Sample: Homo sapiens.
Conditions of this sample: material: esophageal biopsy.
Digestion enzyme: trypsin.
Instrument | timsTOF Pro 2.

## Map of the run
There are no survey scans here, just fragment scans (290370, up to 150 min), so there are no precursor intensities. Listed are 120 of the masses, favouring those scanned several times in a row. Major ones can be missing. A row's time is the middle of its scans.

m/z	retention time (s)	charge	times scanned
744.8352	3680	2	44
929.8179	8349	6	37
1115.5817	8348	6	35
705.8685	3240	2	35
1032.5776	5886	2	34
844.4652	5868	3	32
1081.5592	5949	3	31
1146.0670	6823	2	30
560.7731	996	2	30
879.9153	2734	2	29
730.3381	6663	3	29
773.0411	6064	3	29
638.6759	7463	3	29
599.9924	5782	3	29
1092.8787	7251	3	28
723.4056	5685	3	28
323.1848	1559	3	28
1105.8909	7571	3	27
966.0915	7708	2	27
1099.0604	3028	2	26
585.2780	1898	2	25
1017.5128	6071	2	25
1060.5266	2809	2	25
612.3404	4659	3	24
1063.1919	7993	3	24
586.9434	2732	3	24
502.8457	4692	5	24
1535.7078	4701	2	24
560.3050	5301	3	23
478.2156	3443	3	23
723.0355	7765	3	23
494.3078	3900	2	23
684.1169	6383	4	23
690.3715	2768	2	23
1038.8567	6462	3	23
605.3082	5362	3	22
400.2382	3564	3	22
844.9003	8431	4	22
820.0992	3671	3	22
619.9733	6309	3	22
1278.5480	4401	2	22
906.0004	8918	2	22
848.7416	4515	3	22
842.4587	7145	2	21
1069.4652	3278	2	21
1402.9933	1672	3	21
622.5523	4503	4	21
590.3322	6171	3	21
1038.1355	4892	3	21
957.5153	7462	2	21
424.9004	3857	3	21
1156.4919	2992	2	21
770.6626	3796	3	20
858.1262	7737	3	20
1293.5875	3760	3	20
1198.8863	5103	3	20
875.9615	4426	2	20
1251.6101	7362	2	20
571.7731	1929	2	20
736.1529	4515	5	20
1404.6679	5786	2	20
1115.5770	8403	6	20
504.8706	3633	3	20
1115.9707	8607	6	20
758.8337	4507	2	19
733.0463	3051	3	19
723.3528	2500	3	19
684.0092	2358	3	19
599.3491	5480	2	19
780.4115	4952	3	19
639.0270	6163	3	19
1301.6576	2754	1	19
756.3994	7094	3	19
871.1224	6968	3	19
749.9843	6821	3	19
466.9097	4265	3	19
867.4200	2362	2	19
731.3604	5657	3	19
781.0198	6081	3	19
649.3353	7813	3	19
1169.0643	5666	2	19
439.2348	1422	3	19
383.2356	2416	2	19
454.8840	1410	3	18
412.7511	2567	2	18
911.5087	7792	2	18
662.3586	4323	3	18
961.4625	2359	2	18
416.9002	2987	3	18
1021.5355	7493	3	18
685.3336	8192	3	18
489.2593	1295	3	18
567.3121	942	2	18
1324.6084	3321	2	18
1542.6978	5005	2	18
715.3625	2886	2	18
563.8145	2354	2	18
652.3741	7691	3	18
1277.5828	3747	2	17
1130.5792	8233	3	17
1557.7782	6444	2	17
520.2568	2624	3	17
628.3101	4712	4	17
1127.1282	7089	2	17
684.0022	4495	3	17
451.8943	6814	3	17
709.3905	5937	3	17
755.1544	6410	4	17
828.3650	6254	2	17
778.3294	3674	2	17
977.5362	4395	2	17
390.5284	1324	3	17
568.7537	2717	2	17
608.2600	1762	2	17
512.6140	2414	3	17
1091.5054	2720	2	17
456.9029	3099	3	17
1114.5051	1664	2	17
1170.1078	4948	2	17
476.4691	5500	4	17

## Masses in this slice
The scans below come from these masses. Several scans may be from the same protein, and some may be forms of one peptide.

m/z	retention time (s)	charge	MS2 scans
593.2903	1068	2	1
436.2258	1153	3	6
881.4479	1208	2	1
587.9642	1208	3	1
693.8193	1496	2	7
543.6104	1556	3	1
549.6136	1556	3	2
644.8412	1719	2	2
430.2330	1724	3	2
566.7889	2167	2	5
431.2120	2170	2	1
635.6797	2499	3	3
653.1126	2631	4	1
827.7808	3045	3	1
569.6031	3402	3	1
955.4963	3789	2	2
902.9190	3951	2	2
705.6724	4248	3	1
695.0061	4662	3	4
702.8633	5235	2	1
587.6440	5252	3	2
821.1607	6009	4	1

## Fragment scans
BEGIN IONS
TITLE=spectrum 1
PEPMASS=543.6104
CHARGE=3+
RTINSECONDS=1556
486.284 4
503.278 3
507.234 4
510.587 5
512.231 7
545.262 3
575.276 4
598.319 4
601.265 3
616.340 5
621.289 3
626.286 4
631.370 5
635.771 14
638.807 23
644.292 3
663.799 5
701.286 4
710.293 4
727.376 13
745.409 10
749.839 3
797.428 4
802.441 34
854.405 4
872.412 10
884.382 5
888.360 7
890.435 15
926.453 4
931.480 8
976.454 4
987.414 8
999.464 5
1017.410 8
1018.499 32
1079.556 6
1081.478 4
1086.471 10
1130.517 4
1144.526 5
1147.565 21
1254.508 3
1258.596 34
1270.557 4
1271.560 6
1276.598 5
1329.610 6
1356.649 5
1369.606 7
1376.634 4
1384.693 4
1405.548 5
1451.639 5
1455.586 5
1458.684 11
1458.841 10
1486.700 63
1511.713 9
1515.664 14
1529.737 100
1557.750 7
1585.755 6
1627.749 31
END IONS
Leading candidate: VAS[Dehydrated]LEESEGNKQDLK
Match confidence: 85%
Next best: something else (15%)
Peak labels: 503.278 y4, 631.370 y5, 745.409 y6, 802.441 y7, 931.480 y8, 1018.499 y9, 1147.565 y10, 1276.598 y11, 638.807 y11^2+, 1458.684 y13, 1529.737 y14, 884.382 b9, 1369.606 b13, 1130.517 y10-NH3, 1258.596 y11-H2O, 1511.713 y14-H2O

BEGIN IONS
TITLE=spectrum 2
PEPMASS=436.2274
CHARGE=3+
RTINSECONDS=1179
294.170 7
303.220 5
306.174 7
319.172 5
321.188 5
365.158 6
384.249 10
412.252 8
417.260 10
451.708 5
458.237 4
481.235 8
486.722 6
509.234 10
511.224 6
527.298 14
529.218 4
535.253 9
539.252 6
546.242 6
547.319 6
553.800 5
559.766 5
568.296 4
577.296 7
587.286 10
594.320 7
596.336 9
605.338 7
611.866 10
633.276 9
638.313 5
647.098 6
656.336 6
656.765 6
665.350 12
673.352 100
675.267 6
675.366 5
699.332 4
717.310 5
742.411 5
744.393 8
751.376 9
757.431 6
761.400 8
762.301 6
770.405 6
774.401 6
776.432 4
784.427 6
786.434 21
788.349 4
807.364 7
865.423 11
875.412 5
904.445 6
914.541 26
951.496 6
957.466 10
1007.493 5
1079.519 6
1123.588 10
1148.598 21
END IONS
Leading candidate: SASM[Oxidation]KLPDNTVK
Match confidence: 90%
Peak labels: 673.352 y6, 786.434 y7, 914.541 y8, 1148.598 y10, 656.336 y6-NH3

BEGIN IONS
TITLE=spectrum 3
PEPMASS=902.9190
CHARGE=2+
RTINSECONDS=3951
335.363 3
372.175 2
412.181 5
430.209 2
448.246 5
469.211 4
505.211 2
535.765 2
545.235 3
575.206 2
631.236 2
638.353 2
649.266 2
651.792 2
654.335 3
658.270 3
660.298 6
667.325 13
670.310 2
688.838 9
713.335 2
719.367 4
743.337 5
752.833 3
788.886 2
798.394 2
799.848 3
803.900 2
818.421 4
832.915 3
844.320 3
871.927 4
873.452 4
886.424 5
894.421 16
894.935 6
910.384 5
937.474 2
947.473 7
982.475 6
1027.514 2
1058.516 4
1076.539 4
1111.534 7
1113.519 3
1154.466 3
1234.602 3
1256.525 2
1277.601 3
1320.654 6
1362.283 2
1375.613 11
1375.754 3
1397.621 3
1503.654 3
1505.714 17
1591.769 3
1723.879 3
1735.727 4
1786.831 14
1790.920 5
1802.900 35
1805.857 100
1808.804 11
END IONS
Leading candidate: STLQTM[Dioxidation]ESDIYTEVR
Match confidence: 40%
Next best: something else (60%)
Peak labels: 982.475 y8, 1111.534 y9, 1375.613 y11, 1503.654 y12, 910.384 b8, 1256.525 y10-H2O, 743.337 y12-H2O^2+, 894.421 precursor-NH3^2+

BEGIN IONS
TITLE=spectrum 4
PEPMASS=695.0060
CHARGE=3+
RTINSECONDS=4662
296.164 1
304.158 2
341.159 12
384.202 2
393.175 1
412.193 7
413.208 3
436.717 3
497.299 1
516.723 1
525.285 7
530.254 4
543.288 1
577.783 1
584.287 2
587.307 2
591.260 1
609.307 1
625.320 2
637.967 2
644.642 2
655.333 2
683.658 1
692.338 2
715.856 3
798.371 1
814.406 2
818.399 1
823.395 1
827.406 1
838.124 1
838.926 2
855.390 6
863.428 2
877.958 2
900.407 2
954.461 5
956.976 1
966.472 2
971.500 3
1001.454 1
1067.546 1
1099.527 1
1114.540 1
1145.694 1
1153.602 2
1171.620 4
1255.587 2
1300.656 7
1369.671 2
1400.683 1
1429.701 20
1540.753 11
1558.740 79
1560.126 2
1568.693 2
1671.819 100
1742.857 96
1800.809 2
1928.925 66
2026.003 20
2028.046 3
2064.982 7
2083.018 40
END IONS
Leading candidate: GPWALEEESLVGREPEER
Match confidence: 99%
Peak labels: 304.158 y2, 530.254 y4, 436.717 y7^2+, 971.500 y8, 1171.620 y10, 1300.656 y11, 1429.701 y12, 1558.740 y13, 1671.819 y14, 1742.857 y15, 1928.925 y16, 2026.003 y17, 341.159 b3, 412.193 b4, 525.285 b5, 798.371 y6-NH3, 855.390 y7-NH3, 954.461 y8-NH3, 1067.546 y9-NH3, 1153.602 y10-H2O, 577.783 y10-NH3^2+, 1540.753 y13-H2O, 827.406 y14-H2O^2+, 863.428 y15-NH3^2+, 384.202 a4, 2083.018 precursor

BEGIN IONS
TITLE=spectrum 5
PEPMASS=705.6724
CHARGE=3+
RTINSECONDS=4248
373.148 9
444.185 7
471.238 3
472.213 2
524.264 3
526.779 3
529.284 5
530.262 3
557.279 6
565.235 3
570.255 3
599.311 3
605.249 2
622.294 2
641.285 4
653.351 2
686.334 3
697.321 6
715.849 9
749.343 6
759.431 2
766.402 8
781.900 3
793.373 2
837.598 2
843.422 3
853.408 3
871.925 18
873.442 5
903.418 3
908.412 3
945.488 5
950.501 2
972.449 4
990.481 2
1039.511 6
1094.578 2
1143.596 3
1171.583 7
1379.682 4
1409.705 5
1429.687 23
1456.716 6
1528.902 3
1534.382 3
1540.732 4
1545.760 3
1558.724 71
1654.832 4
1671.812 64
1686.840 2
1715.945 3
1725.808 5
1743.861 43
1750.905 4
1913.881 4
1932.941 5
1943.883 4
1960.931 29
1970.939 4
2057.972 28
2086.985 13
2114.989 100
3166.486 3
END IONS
Leading candidate: GPW[Dioxidation]ALEEESLVGREPEER
Match confidence: 40%
Next best: something else (60%)
Peak labels: 530.262 y4, 1429.687 y12, 1558.724 y13, 1671.812 y14, 871.925 y15^2+, 1960.931 y16, 2057.972 y17, 373.148 b3, 444.185 b4, 557.279 b5, 1456.716 b13, 793.373 b14^2+, 641.285 y5-H2O, 1540.732 y13-H2O, 1725.808 y15-NH3, 1943.883 y16-NH3, 972.449 y16-NH3^2+, 2114.989 precursor

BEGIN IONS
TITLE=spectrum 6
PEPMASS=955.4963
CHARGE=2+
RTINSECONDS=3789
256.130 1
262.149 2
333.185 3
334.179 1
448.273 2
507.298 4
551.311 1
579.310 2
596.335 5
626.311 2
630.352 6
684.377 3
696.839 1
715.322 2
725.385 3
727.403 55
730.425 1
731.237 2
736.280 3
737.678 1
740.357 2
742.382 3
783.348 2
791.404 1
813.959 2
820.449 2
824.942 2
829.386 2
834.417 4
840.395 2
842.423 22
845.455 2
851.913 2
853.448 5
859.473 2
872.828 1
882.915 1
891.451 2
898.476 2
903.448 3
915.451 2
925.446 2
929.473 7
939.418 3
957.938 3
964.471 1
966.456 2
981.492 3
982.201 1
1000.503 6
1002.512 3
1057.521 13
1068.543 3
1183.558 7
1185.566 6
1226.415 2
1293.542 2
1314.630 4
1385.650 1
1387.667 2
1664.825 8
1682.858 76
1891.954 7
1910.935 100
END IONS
Leading candidate: no reliable match

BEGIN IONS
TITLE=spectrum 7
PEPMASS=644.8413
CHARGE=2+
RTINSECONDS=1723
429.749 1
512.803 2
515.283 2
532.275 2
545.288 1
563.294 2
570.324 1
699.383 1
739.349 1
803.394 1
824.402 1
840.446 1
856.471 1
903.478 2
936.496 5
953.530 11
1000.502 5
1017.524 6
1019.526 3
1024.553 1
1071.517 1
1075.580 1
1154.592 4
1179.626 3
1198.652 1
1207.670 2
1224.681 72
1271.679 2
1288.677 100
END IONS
Leading candidate: SLAPGM[Oxidation]ALGSGRR
Match confidence: 60%
Next best: something else (40%)
Peak labels: 1017.524 y10, 699.383 y7-NH3, 856.471 y9-CH4SO, 953.530 y10-CH4SO, 1000.502 y10-NH3, 1071.517 y11-NH3, 1288.677 precursor

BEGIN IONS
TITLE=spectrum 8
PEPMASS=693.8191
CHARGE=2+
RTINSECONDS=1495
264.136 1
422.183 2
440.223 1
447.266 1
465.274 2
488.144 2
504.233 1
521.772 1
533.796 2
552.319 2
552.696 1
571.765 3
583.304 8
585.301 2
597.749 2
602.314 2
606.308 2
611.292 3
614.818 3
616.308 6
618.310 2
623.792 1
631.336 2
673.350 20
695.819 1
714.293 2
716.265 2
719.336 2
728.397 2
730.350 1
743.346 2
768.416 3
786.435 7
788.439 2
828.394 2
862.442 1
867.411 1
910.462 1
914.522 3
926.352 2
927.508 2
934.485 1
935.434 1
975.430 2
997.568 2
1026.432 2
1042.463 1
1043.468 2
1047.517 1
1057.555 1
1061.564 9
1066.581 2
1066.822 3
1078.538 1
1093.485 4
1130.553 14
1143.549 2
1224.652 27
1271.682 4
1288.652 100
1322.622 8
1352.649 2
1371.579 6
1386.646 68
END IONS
Relative to scan 2, the neutral mass is about 79.96 Da heavier. Shared peaks include scan 2's y6, y7 and y8.
Leading candidate: S[Phospho]ASM[Oxidation]KLPDNTVK
Match confidence: 90%
Next best: SAS[Phospho]M[Oxidation]KLPDNTVK (5%)
Peak labels for the first candidate: 673.350 y6, 786.435 y7, 914.522 y8, 1061.564 y9, 714.293 b6, 926.352 b8, 768.416 y7-H2O, 997.568 y9-CH4SO, 616.308 b6-H3PO4, 828.394 b8-H3PO4, 1043.468 b10-H3PO4

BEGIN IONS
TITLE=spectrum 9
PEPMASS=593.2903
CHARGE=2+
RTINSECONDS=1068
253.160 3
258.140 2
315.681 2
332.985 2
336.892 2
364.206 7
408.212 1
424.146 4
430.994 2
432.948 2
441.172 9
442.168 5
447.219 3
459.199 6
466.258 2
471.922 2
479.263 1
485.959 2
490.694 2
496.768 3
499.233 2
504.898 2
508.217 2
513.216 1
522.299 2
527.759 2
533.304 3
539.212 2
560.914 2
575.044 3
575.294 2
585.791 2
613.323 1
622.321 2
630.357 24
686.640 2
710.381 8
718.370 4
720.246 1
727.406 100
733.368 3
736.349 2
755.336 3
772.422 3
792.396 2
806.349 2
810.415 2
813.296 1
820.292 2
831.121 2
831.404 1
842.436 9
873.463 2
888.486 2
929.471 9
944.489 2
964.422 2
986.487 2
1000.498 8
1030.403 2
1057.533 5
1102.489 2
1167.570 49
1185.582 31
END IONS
Leading candidate: QGASDPPTVASR
Match confidence: 99%
Peak labels: 533.304 y5, 630.357 y6, 315.681 y6^2+, 727.406 y7, 364.206 y7^2+, 842.436 y8, 929.471 y9, 1000.498 y10, 1057.533 y11, 613.323 y6-NH3, 710.381 y7-NH3, 441.172 b5-H2O, 539.212 b6-NH3, 1185.582 precursor

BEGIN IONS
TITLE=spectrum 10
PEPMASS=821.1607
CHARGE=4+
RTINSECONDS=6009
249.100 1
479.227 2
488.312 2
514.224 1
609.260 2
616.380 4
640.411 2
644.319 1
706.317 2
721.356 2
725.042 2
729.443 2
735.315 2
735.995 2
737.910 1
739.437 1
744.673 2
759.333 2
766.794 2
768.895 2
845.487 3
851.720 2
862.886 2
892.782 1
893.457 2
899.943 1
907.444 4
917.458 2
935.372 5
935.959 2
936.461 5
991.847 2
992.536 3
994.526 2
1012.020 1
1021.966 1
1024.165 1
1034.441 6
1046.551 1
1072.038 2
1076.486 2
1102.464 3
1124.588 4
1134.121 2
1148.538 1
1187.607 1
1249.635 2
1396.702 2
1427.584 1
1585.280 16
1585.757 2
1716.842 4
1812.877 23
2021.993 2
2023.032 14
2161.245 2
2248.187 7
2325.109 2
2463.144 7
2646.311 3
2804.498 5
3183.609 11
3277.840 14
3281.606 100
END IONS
Leading candidate: LPS[Phospho]VEEAEVPKPLPPASKDEDEDIQSILR
Match confidence: 75%
Next best: something else (25%)
Peak labels: 488.312 y4, 616.380 y5, 1812.877 y16, 2023.032 y18, 1012.020 y18^2+, 2248.187 y20, 1124.588 y20^2+, 892.782 y24^3+, 935.372 b8, 1034.441 b9, 851.720 b23^3+, 936.461 b9-H3PO4, 1716.842 b16-H2O, 3281.606 precursor

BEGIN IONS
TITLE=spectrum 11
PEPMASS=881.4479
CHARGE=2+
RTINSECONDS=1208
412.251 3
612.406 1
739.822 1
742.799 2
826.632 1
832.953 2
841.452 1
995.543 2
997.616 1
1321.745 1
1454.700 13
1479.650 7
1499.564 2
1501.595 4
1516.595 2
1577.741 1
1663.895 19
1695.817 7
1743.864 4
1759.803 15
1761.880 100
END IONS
Leading candidate: ALASEKS[Phospho]PTADAKPAPK
Match confidence: 45%
Next best: ALAS[Phospho]EKSPTADAKPAPK (10%); something else (45%)
Peak labels for the first candidate: 412.251 y4, 995.543 y10, 1577.741 y15, 1761.880 precursor

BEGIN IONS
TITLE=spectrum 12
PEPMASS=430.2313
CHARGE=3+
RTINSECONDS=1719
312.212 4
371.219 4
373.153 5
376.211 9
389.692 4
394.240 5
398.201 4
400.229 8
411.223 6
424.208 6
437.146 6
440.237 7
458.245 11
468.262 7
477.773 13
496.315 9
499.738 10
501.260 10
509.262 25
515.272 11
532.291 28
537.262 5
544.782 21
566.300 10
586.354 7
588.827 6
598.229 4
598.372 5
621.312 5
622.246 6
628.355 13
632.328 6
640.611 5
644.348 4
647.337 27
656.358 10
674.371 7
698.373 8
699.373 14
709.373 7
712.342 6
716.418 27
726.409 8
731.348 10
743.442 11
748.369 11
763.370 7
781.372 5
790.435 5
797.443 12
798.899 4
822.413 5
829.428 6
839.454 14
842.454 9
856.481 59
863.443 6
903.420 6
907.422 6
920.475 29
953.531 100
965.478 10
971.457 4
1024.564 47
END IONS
Leading candidate: SLAPGM[Oxidation]ALGSGRR
Match confidence: 99%
Peak labels: 532.291 y5, 716.418 y7, 863.443 y8, 920.475 y9, 509.262 y10^2+, 544.782 y11^2+, 371.219 y3-NH3, 458.245 y4-NH3, 515.272 y5-NH3, 628.355 y6-NH3, 699.373 y7-NH3, 1024.564 y11-CH4SO, 373.153 int(APGM[Oxidation])

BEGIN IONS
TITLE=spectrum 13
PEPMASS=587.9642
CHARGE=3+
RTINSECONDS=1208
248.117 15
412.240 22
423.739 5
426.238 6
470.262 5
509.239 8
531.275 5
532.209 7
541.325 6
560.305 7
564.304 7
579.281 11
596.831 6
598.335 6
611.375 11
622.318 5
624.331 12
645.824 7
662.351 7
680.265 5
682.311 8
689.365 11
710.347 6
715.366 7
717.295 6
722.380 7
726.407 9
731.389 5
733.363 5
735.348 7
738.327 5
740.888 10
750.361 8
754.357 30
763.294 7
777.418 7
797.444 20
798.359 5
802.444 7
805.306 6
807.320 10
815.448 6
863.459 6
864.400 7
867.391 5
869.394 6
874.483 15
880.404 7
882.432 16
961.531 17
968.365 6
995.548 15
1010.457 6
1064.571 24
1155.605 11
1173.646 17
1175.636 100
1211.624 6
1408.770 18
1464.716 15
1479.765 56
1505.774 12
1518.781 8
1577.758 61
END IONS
Leading candidate: ALASEKS[Phospho]PTADAKPAPK
Match confidence: 98%
Peak labels: 726.407 y7, 797.444 y8, 995.548 y10, 645.824 y12^2+, 710.347 y13^2+, 1577.758 y15, 864.400 b8, 1064.571 y11-H3PO4, 596.831 y12-H3PO4^2+, 1408.770 y14-H3PO4, 1479.765 y15-H3PO4

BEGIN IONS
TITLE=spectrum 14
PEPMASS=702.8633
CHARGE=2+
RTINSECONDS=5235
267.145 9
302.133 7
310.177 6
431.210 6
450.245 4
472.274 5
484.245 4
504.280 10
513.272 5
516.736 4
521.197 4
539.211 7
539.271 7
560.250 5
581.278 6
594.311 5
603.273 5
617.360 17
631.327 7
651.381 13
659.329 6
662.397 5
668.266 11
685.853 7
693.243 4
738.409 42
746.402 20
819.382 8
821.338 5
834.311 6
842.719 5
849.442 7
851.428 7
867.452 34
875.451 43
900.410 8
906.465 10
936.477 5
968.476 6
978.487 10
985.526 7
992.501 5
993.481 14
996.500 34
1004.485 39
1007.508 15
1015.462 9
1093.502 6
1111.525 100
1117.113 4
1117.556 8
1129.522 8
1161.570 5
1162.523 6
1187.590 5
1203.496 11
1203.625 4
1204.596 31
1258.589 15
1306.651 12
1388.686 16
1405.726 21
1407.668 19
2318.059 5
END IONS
Leading candidate: VTSLEEELTDLR
Match confidence: 99%
Peak labels: 504.280 y4, 617.360 y5, 746.402 y6, 875.451 y7, 1004.485 y8, 1117.556 y9, 1204.596 y10, 659.329 b6, 1187.590 y10-NH3, 631.327 a6, 431.210 int(TSLE)
Looks chimeric with: FFDEESYSLLR, charge 2, m/z 703.33; its peaks: 539.211 b4, 651.381 y5, 738.409 y6, 867.452 y7, 996.500 y8, 1111.525 y9, 1258.589 y10

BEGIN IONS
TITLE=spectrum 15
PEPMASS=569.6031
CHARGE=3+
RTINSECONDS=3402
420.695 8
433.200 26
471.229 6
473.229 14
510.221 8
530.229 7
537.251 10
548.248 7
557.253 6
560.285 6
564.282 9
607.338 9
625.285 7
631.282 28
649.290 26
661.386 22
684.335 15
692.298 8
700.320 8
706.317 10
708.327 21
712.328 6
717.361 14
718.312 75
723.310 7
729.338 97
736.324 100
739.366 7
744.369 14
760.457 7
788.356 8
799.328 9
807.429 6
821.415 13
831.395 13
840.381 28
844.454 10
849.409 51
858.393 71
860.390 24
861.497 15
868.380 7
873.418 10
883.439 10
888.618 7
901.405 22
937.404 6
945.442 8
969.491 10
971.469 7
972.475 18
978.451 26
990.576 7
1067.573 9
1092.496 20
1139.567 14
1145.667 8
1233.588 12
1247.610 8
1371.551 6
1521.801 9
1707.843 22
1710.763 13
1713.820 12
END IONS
Leading candidate: ERDFTSLENT[Dehydrated]VEER
Match confidence: 80%
Next best: something else (20%)
Peak labels: 433.200 y3, 729.338 y6, 858.393 y7, 971.469 y8, 548.248 b4, 649.290 b5, 736.324 b6, 849.409 b7, 978.451 b8, 1092.496 b9, 712.328 y6-NH3, 840.381 y7-H2O, 420.695 y7-H2O^2+, 530.229 b4-H2O, 631.282 b5-H2O, 718.312 b6-H2O, 831.395 b7-H2O, 708.327 a6, 821.415 a7

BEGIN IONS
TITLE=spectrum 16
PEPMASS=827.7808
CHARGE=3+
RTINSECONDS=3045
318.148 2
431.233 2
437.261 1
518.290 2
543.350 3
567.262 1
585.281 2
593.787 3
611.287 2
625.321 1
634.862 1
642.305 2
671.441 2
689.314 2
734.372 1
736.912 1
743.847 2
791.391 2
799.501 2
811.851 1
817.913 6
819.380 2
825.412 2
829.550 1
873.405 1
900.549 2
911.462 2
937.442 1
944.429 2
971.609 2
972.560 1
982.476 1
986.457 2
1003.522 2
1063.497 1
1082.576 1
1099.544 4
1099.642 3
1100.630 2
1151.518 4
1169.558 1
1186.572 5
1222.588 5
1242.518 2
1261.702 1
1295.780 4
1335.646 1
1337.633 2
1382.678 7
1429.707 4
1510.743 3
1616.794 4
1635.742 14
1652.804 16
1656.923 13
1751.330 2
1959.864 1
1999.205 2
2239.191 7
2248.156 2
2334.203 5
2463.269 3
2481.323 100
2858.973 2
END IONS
Leading candidate: LEAEEGRNSLSPVQATQKPLVSK
Match confidence: 99%
Peak labels: 543.350 y5, 671.441 y6, 799.501 y7, 900.549 y8, 1099.642 y10, 1295.780 y12, 2239.191 y21, 986.457 b9, 1099.544 b10, 1186.572 b11, 593.787 b11^2+, 642.305 b12^2+, 1382.678 b13, 1510.743 b14, 791.391 b15^2+, 2248.156 b21, 1169.558 b11-NH3, 585.281 b11-NH3^2+, 2481.323 precursor

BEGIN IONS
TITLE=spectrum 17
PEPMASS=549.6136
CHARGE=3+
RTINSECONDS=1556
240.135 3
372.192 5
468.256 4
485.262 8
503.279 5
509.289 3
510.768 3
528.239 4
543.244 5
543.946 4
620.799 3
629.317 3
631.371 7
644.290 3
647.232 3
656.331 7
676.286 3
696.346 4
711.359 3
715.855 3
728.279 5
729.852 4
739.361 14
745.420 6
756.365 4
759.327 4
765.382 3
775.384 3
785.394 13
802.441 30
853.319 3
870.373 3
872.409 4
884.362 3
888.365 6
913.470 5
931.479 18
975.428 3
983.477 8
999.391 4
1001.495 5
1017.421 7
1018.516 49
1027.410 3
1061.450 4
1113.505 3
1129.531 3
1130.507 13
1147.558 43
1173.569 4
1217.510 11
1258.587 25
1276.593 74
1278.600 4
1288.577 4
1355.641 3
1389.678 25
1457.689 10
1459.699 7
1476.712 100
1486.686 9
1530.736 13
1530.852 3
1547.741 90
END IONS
Against scan 1, the neutral mass is about 18.01 Da heavier. Shared peaks include that scan's y4, y5, y6, y7, y8, y9, y10 and y11. Shifted by that mass: scan 1's y13 to 1476.712, y14 to 1547.741.
Leading candidate: VASLEESEGNKQDLK
Match confidence: 99%
Peak labels: 503.279 y4, 631.371 y5, 745.420 y6, 802.441 y7, 931.479 y8, 1018.516 y9, 1147.558 y10, 1276.593 y11, 1389.678 y12, 1476.712 y13, 1547.741 y14, 629.317 b6, 913.470 y8-H2O, 1001.495 y9-NH3, 1129.531 y10-H2O, 1258.587 y11-H2O, 1459.699 y13-NH3, 729.852 y13-H2O^2+, 1530.736 y14-NH3, 765.382 y14-H2O^2+, 240.135 b3-H2O, 543.946 precursor-NH3^3+

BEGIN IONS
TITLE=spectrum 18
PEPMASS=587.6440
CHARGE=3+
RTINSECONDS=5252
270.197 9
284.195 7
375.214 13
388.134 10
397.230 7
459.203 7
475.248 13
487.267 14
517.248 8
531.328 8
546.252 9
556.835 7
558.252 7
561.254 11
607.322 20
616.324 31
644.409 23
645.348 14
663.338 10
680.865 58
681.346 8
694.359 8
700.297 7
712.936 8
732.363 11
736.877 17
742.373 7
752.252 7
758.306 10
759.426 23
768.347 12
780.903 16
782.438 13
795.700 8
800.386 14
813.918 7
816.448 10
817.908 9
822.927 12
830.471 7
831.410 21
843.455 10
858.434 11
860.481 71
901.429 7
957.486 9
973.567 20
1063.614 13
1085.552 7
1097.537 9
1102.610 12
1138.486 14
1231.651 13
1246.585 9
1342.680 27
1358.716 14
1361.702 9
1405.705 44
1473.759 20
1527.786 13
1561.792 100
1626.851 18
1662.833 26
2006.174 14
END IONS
Against scan 14, this peptide measures about 356.20 Da heavier. Moved by the same mass: that scan's y4 to 860.481 (y7 here), y5 to 973.567 (y8 here), y6 to 1102.610 (y9 here), y7 to 1231.651 (y10 here), y9 to 1473.759 (y12 here).
Leading candidate: VTSLEEELTDLRVEK
Match confidence: 99%
Peak labels: 531.328 y4, 644.409 y5, 759.426 y6, 860.481 y7, 973.567 y8, 1102.610 y9, 1231.651 y10, 616.324 y10^2+, 1473.759 y12, 780.903 y13^2+, 843.455 y7-NH3, 607.322 y10-H2O^2+, 1342.680 y11-H2O, 822.927 y14-NH3^2+, 388.134 int(EEE)

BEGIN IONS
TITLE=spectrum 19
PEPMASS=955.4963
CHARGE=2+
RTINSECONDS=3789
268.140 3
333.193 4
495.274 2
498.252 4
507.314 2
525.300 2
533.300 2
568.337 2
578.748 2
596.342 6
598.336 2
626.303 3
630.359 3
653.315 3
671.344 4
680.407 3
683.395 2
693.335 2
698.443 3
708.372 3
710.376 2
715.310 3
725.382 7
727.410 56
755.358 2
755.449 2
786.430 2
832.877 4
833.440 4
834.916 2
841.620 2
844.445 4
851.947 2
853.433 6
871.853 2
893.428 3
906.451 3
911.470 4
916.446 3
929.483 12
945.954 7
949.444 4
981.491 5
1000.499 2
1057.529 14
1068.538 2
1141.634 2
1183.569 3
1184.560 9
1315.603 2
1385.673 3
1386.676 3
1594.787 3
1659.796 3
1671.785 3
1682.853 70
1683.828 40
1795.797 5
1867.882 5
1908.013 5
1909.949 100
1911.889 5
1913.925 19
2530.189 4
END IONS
Against scan 9, the neutral mass is about 724.41 Da heavier. Shared peaks include scan 9's y5, y6, y7, y9, y10 and y11.
Leading candidate: NLPSLAKQ[Deamidated]GASDPPTVASR
Match confidence: 55%
Next best: something else (45%)
Peak labels: 333.193 y3, 533.300 y5, 630.359 y6, 727.410 y7, 929.483 y9, 1000.499 y10, 1057.529 y11, 1682.853 y17, 525.300 b5, 596.342 b6, 710.376 y7-NH3, 911.470 y9-H2O, 833.440 y17-NH3^2+

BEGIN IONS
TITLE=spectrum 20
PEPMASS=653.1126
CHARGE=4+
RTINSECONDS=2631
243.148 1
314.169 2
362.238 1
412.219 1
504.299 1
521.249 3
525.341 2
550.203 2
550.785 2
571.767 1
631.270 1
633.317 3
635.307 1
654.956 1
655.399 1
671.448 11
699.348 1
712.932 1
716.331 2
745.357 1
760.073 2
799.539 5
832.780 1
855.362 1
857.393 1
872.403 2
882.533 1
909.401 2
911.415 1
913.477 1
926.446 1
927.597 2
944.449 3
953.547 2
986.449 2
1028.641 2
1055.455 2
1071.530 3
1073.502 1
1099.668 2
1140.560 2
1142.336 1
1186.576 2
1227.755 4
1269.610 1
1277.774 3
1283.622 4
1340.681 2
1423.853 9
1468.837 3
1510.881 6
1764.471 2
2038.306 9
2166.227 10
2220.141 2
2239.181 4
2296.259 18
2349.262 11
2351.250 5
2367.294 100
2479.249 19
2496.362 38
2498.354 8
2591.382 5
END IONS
Relative to scan 16, this peptide measures about 128.10 Da heavier. Recurring here: scan 16's b9 and b11. Moved by the same mass: scan 16's y5 to 671.448 (y6 here), y6 to 799.539 (y7 here), y7 to 927.597 (y8 here), y8 to 1028.641 (y9 here), y10 to 1227.755 (y11 here).
Leading candidate: LEAEEGRNSLSPVQATQKPLVSKK
Match confidence: 99%
Peak labels: 362.238 y3, 671.448 y6, 799.539 y7, 927.597 y8, 1028.641 y9, 1099.668 y10, 1227.755 y11, 1423.853 y13, 1510.881 y14, 504.299 y14^3+, 2296.259 y21, 2367.294 y22, 2496.362 y23, 832.780 y23^3+, 314.169 b3, 986.449 b9, 1186.576 b11, 1283.622 b12, 655.399 y12-NH3^2+, 2349.262 y22-H2O, 633.317 b12-H2O^2+, 412.219 int(SPVQ), 525.341 int(PLVSK)

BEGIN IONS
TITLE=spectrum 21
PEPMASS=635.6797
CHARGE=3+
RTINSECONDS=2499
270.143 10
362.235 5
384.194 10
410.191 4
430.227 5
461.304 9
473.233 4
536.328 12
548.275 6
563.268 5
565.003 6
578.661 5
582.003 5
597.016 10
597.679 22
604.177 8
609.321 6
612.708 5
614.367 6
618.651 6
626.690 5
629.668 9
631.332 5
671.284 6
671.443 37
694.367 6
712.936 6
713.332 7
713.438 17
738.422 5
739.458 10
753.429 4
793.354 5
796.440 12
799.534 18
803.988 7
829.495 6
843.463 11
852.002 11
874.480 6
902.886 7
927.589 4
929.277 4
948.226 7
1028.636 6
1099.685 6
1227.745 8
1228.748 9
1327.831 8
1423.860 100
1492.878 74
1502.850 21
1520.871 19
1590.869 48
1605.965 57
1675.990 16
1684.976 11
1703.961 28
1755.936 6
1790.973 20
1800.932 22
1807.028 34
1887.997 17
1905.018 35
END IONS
Against scan 20, this peptide measures about 704.40 Da lighter. The peaks in common include that scan's y3, y6, y7, y8, y9, y10, y11 and y13.
Leading candidate: NSLS[Phospho]PVQATQKPLVSKK
Match confidence: 60%
Next best: NS[Phospho]LSPVQATQKPLVSKK (35%)
Peak labels for the first candidate: 362.235 y3, 461.304 y4, 671.443 y6, 799.534 y7, 927.589 y8, 1028.636 y9, 1099.685 y10, 1227.745 y11, 614.367 y11^2+, 1423.860 y13, 1590.869 y14, 1703.961 y15, 1790.973 y16, 1492.878 y14-H3PO4, 1605.965 y15-H3PO4, 843.463 y15-H2O^2+, 384.194 b4-H3PO4, 629.668 precursor-H2O^3+, 1905.018 precursor, 1228.748 y11 isotope

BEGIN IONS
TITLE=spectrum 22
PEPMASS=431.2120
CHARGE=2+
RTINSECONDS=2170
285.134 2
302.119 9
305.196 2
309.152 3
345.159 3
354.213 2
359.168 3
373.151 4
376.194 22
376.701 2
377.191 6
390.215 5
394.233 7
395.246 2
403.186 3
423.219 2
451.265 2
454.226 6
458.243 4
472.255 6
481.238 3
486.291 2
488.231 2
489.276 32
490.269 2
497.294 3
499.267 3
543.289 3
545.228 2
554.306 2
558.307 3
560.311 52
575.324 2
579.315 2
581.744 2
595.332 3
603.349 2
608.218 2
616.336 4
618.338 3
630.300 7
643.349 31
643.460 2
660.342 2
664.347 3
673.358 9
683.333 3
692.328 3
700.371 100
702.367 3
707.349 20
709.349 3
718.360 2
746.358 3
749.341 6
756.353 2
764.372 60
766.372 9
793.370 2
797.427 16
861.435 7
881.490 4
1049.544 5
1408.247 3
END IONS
Leading candidate: PGM[Oxidation]ALGSGR
Match confidence: 99%
Peak labels: 376.194 y4, 489.276 y5, 560.311 y6, 707.349 y7, 764.372 y8, 302.119 b3, 373.151 b4, 630.300 b7, 359.168 y4-NH3, 472.255 y5-NH3, 543.289 y6-NH3, 643.349 y7-CH4SO, 700.371 y8-CH4SO, 746.358 y8-H2O, 345.159 a4

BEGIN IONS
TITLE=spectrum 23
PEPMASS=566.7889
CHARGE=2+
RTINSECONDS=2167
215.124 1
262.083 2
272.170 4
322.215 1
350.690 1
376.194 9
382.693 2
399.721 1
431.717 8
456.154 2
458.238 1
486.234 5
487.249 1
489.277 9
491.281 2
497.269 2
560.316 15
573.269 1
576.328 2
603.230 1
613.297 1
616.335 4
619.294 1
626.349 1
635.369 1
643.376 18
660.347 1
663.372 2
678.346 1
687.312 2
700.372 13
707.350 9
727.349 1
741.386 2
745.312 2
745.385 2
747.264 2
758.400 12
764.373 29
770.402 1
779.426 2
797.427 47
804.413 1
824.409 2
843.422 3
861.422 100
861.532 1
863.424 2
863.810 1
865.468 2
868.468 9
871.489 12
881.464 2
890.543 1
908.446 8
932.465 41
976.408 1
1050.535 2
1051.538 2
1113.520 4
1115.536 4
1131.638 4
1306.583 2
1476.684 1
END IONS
Relative to scan 12, this peptide measures about 156.11 Da lighter. Shifted by that mass: scan 12's y7 to 560.316 (y6 here), y8 to 707.350 (y7 here), y9 to 764.373 (y8 here).
Leading candidate: SLAPGM[Oxidation]ALGSGR
Match confidence: 99%
Peak labels: 376.194 y4, 489.277 y5, 560.316 y6, 707.350 y7, 764.373 y8, 382.693 y8^2+, 861.422 y9, 932.465 y10, 573.269 b6, 700.372 y8-CH4SO, 350.690 y8-CH4SO^2+, 797.427 y9-CH4SO, 843.422 y9-H2O, 868.468 y10-CH4SO

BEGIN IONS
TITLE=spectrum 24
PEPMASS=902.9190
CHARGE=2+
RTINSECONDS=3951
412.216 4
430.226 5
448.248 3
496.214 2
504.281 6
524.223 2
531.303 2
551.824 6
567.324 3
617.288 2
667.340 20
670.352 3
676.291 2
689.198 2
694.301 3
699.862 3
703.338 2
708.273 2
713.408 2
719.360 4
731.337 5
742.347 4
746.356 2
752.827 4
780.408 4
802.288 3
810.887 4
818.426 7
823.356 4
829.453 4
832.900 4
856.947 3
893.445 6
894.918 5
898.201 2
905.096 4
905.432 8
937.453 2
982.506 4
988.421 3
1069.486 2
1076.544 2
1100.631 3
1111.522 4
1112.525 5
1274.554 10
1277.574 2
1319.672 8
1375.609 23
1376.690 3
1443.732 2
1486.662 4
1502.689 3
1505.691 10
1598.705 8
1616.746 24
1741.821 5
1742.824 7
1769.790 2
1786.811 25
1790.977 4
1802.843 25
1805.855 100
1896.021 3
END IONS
Leading candidate: STLQTM[Dioxidation]ESDIYTEVR
Match confidence: 90%
Peak labels: 504.281 y4, 667.340 y5, 1111.522 y9, 1274.554 y10, 1375.609 y11, 1616.746 y13, 430.226 b4, 694.301 b6, 823.356 b7, 1486.662 y12-NH3, 1598.705 y13-H2O, 412.216 b4-H2O, 676.291 b6-H2O, 1112.525 y9 isotope

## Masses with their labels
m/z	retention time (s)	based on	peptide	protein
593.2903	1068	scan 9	QGASDPPTVASR	LAD1
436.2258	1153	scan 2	SASM[Oxidation]KLPDNTVK	LAD1
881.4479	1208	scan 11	ALASEKS[Phospho]PTADAKPAPK (only a guess)	LAD1, if the peptide is right
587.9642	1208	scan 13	ALASEKS[Phospho]PTADAKPAPK	LAD1
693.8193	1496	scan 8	S[Phospho]ASM[Oxidation]KLPDNTVK (site uncertain)	LAD1
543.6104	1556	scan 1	VAS[Dehydrated]LEESEGNKQDLK	CKAP4
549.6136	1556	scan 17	VASLEESEGNKQDLK	CKAP4
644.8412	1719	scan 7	SLAPGM[Oxidation]ALGSGRR (uncertain)	LAD1, if the peptide is right
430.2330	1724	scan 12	SLAPGM[Oxidation]ALGSGRR	LAD1
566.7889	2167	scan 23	SLAPGM[Oxidation]ALGSGR	LAD1
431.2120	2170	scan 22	PGM[Oxidation]ALGSGR	LAD1
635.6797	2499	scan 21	NSLS[Phospho]PVQATQKPLVSKK (site uncertain)	LAD1
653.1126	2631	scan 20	LEAEEGRNSLSPVQATQKPLVSKK	LAD1
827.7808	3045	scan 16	LEAEEGRNSLSPVQATQKPLVSK	LAD1
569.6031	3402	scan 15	ERDFTSLENT[Dehydrated]VEER (uncertain)	CKAP4, if the peptide is right
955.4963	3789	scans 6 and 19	NLPSLAKQ[Deamidated]GASDPPTVASR (uncertain)	LAD1, if the peptide is right
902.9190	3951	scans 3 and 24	STLQTM[Dioxidation]ESDIYTEVR	CKAP4
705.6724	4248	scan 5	GPW[Dioxidation]ALEEESLVGREPEER (only a guess)	LAD1, if the peptide is right
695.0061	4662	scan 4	GPWALEEESLVGREPEER	LAD1
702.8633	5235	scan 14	VTSLEEELTDLR	FKBP15
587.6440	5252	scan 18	VTSLEEELTDLRVEK	FKBP15
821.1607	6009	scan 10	LPS[Phospho]VEEAEVPKPLPPASKDEDEDIQSILR (uncertain)	LAD1, if the peptide is right

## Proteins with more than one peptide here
- Scans 1, 17 and 24: 2 peptides of Cytoskeleton-associated protein 4 (CKAP4, Q07065). These scans cover residues 273-287 and 312-326 of its 602 residues. Scans 3 and 15 may belong here too.
- Scans 2, 4, 8, 9, 12, 13, 16, 20, 21, 22 and 23: 10 peptides of Ladinin-1 (LAD1, O00515). These scans cover residues 113-136, 152-169, 242-254, 266-282, 324-335 and 392-403 of its 517 residues. Scans 5, 7, 10, 11 and 19 may belong here too.
- Scans 14 and 18: 2 peptides of FK506-binding protein 15 (FKBP15, Q5T1M5). These scans cover residues 722-736 of its 1219 residues.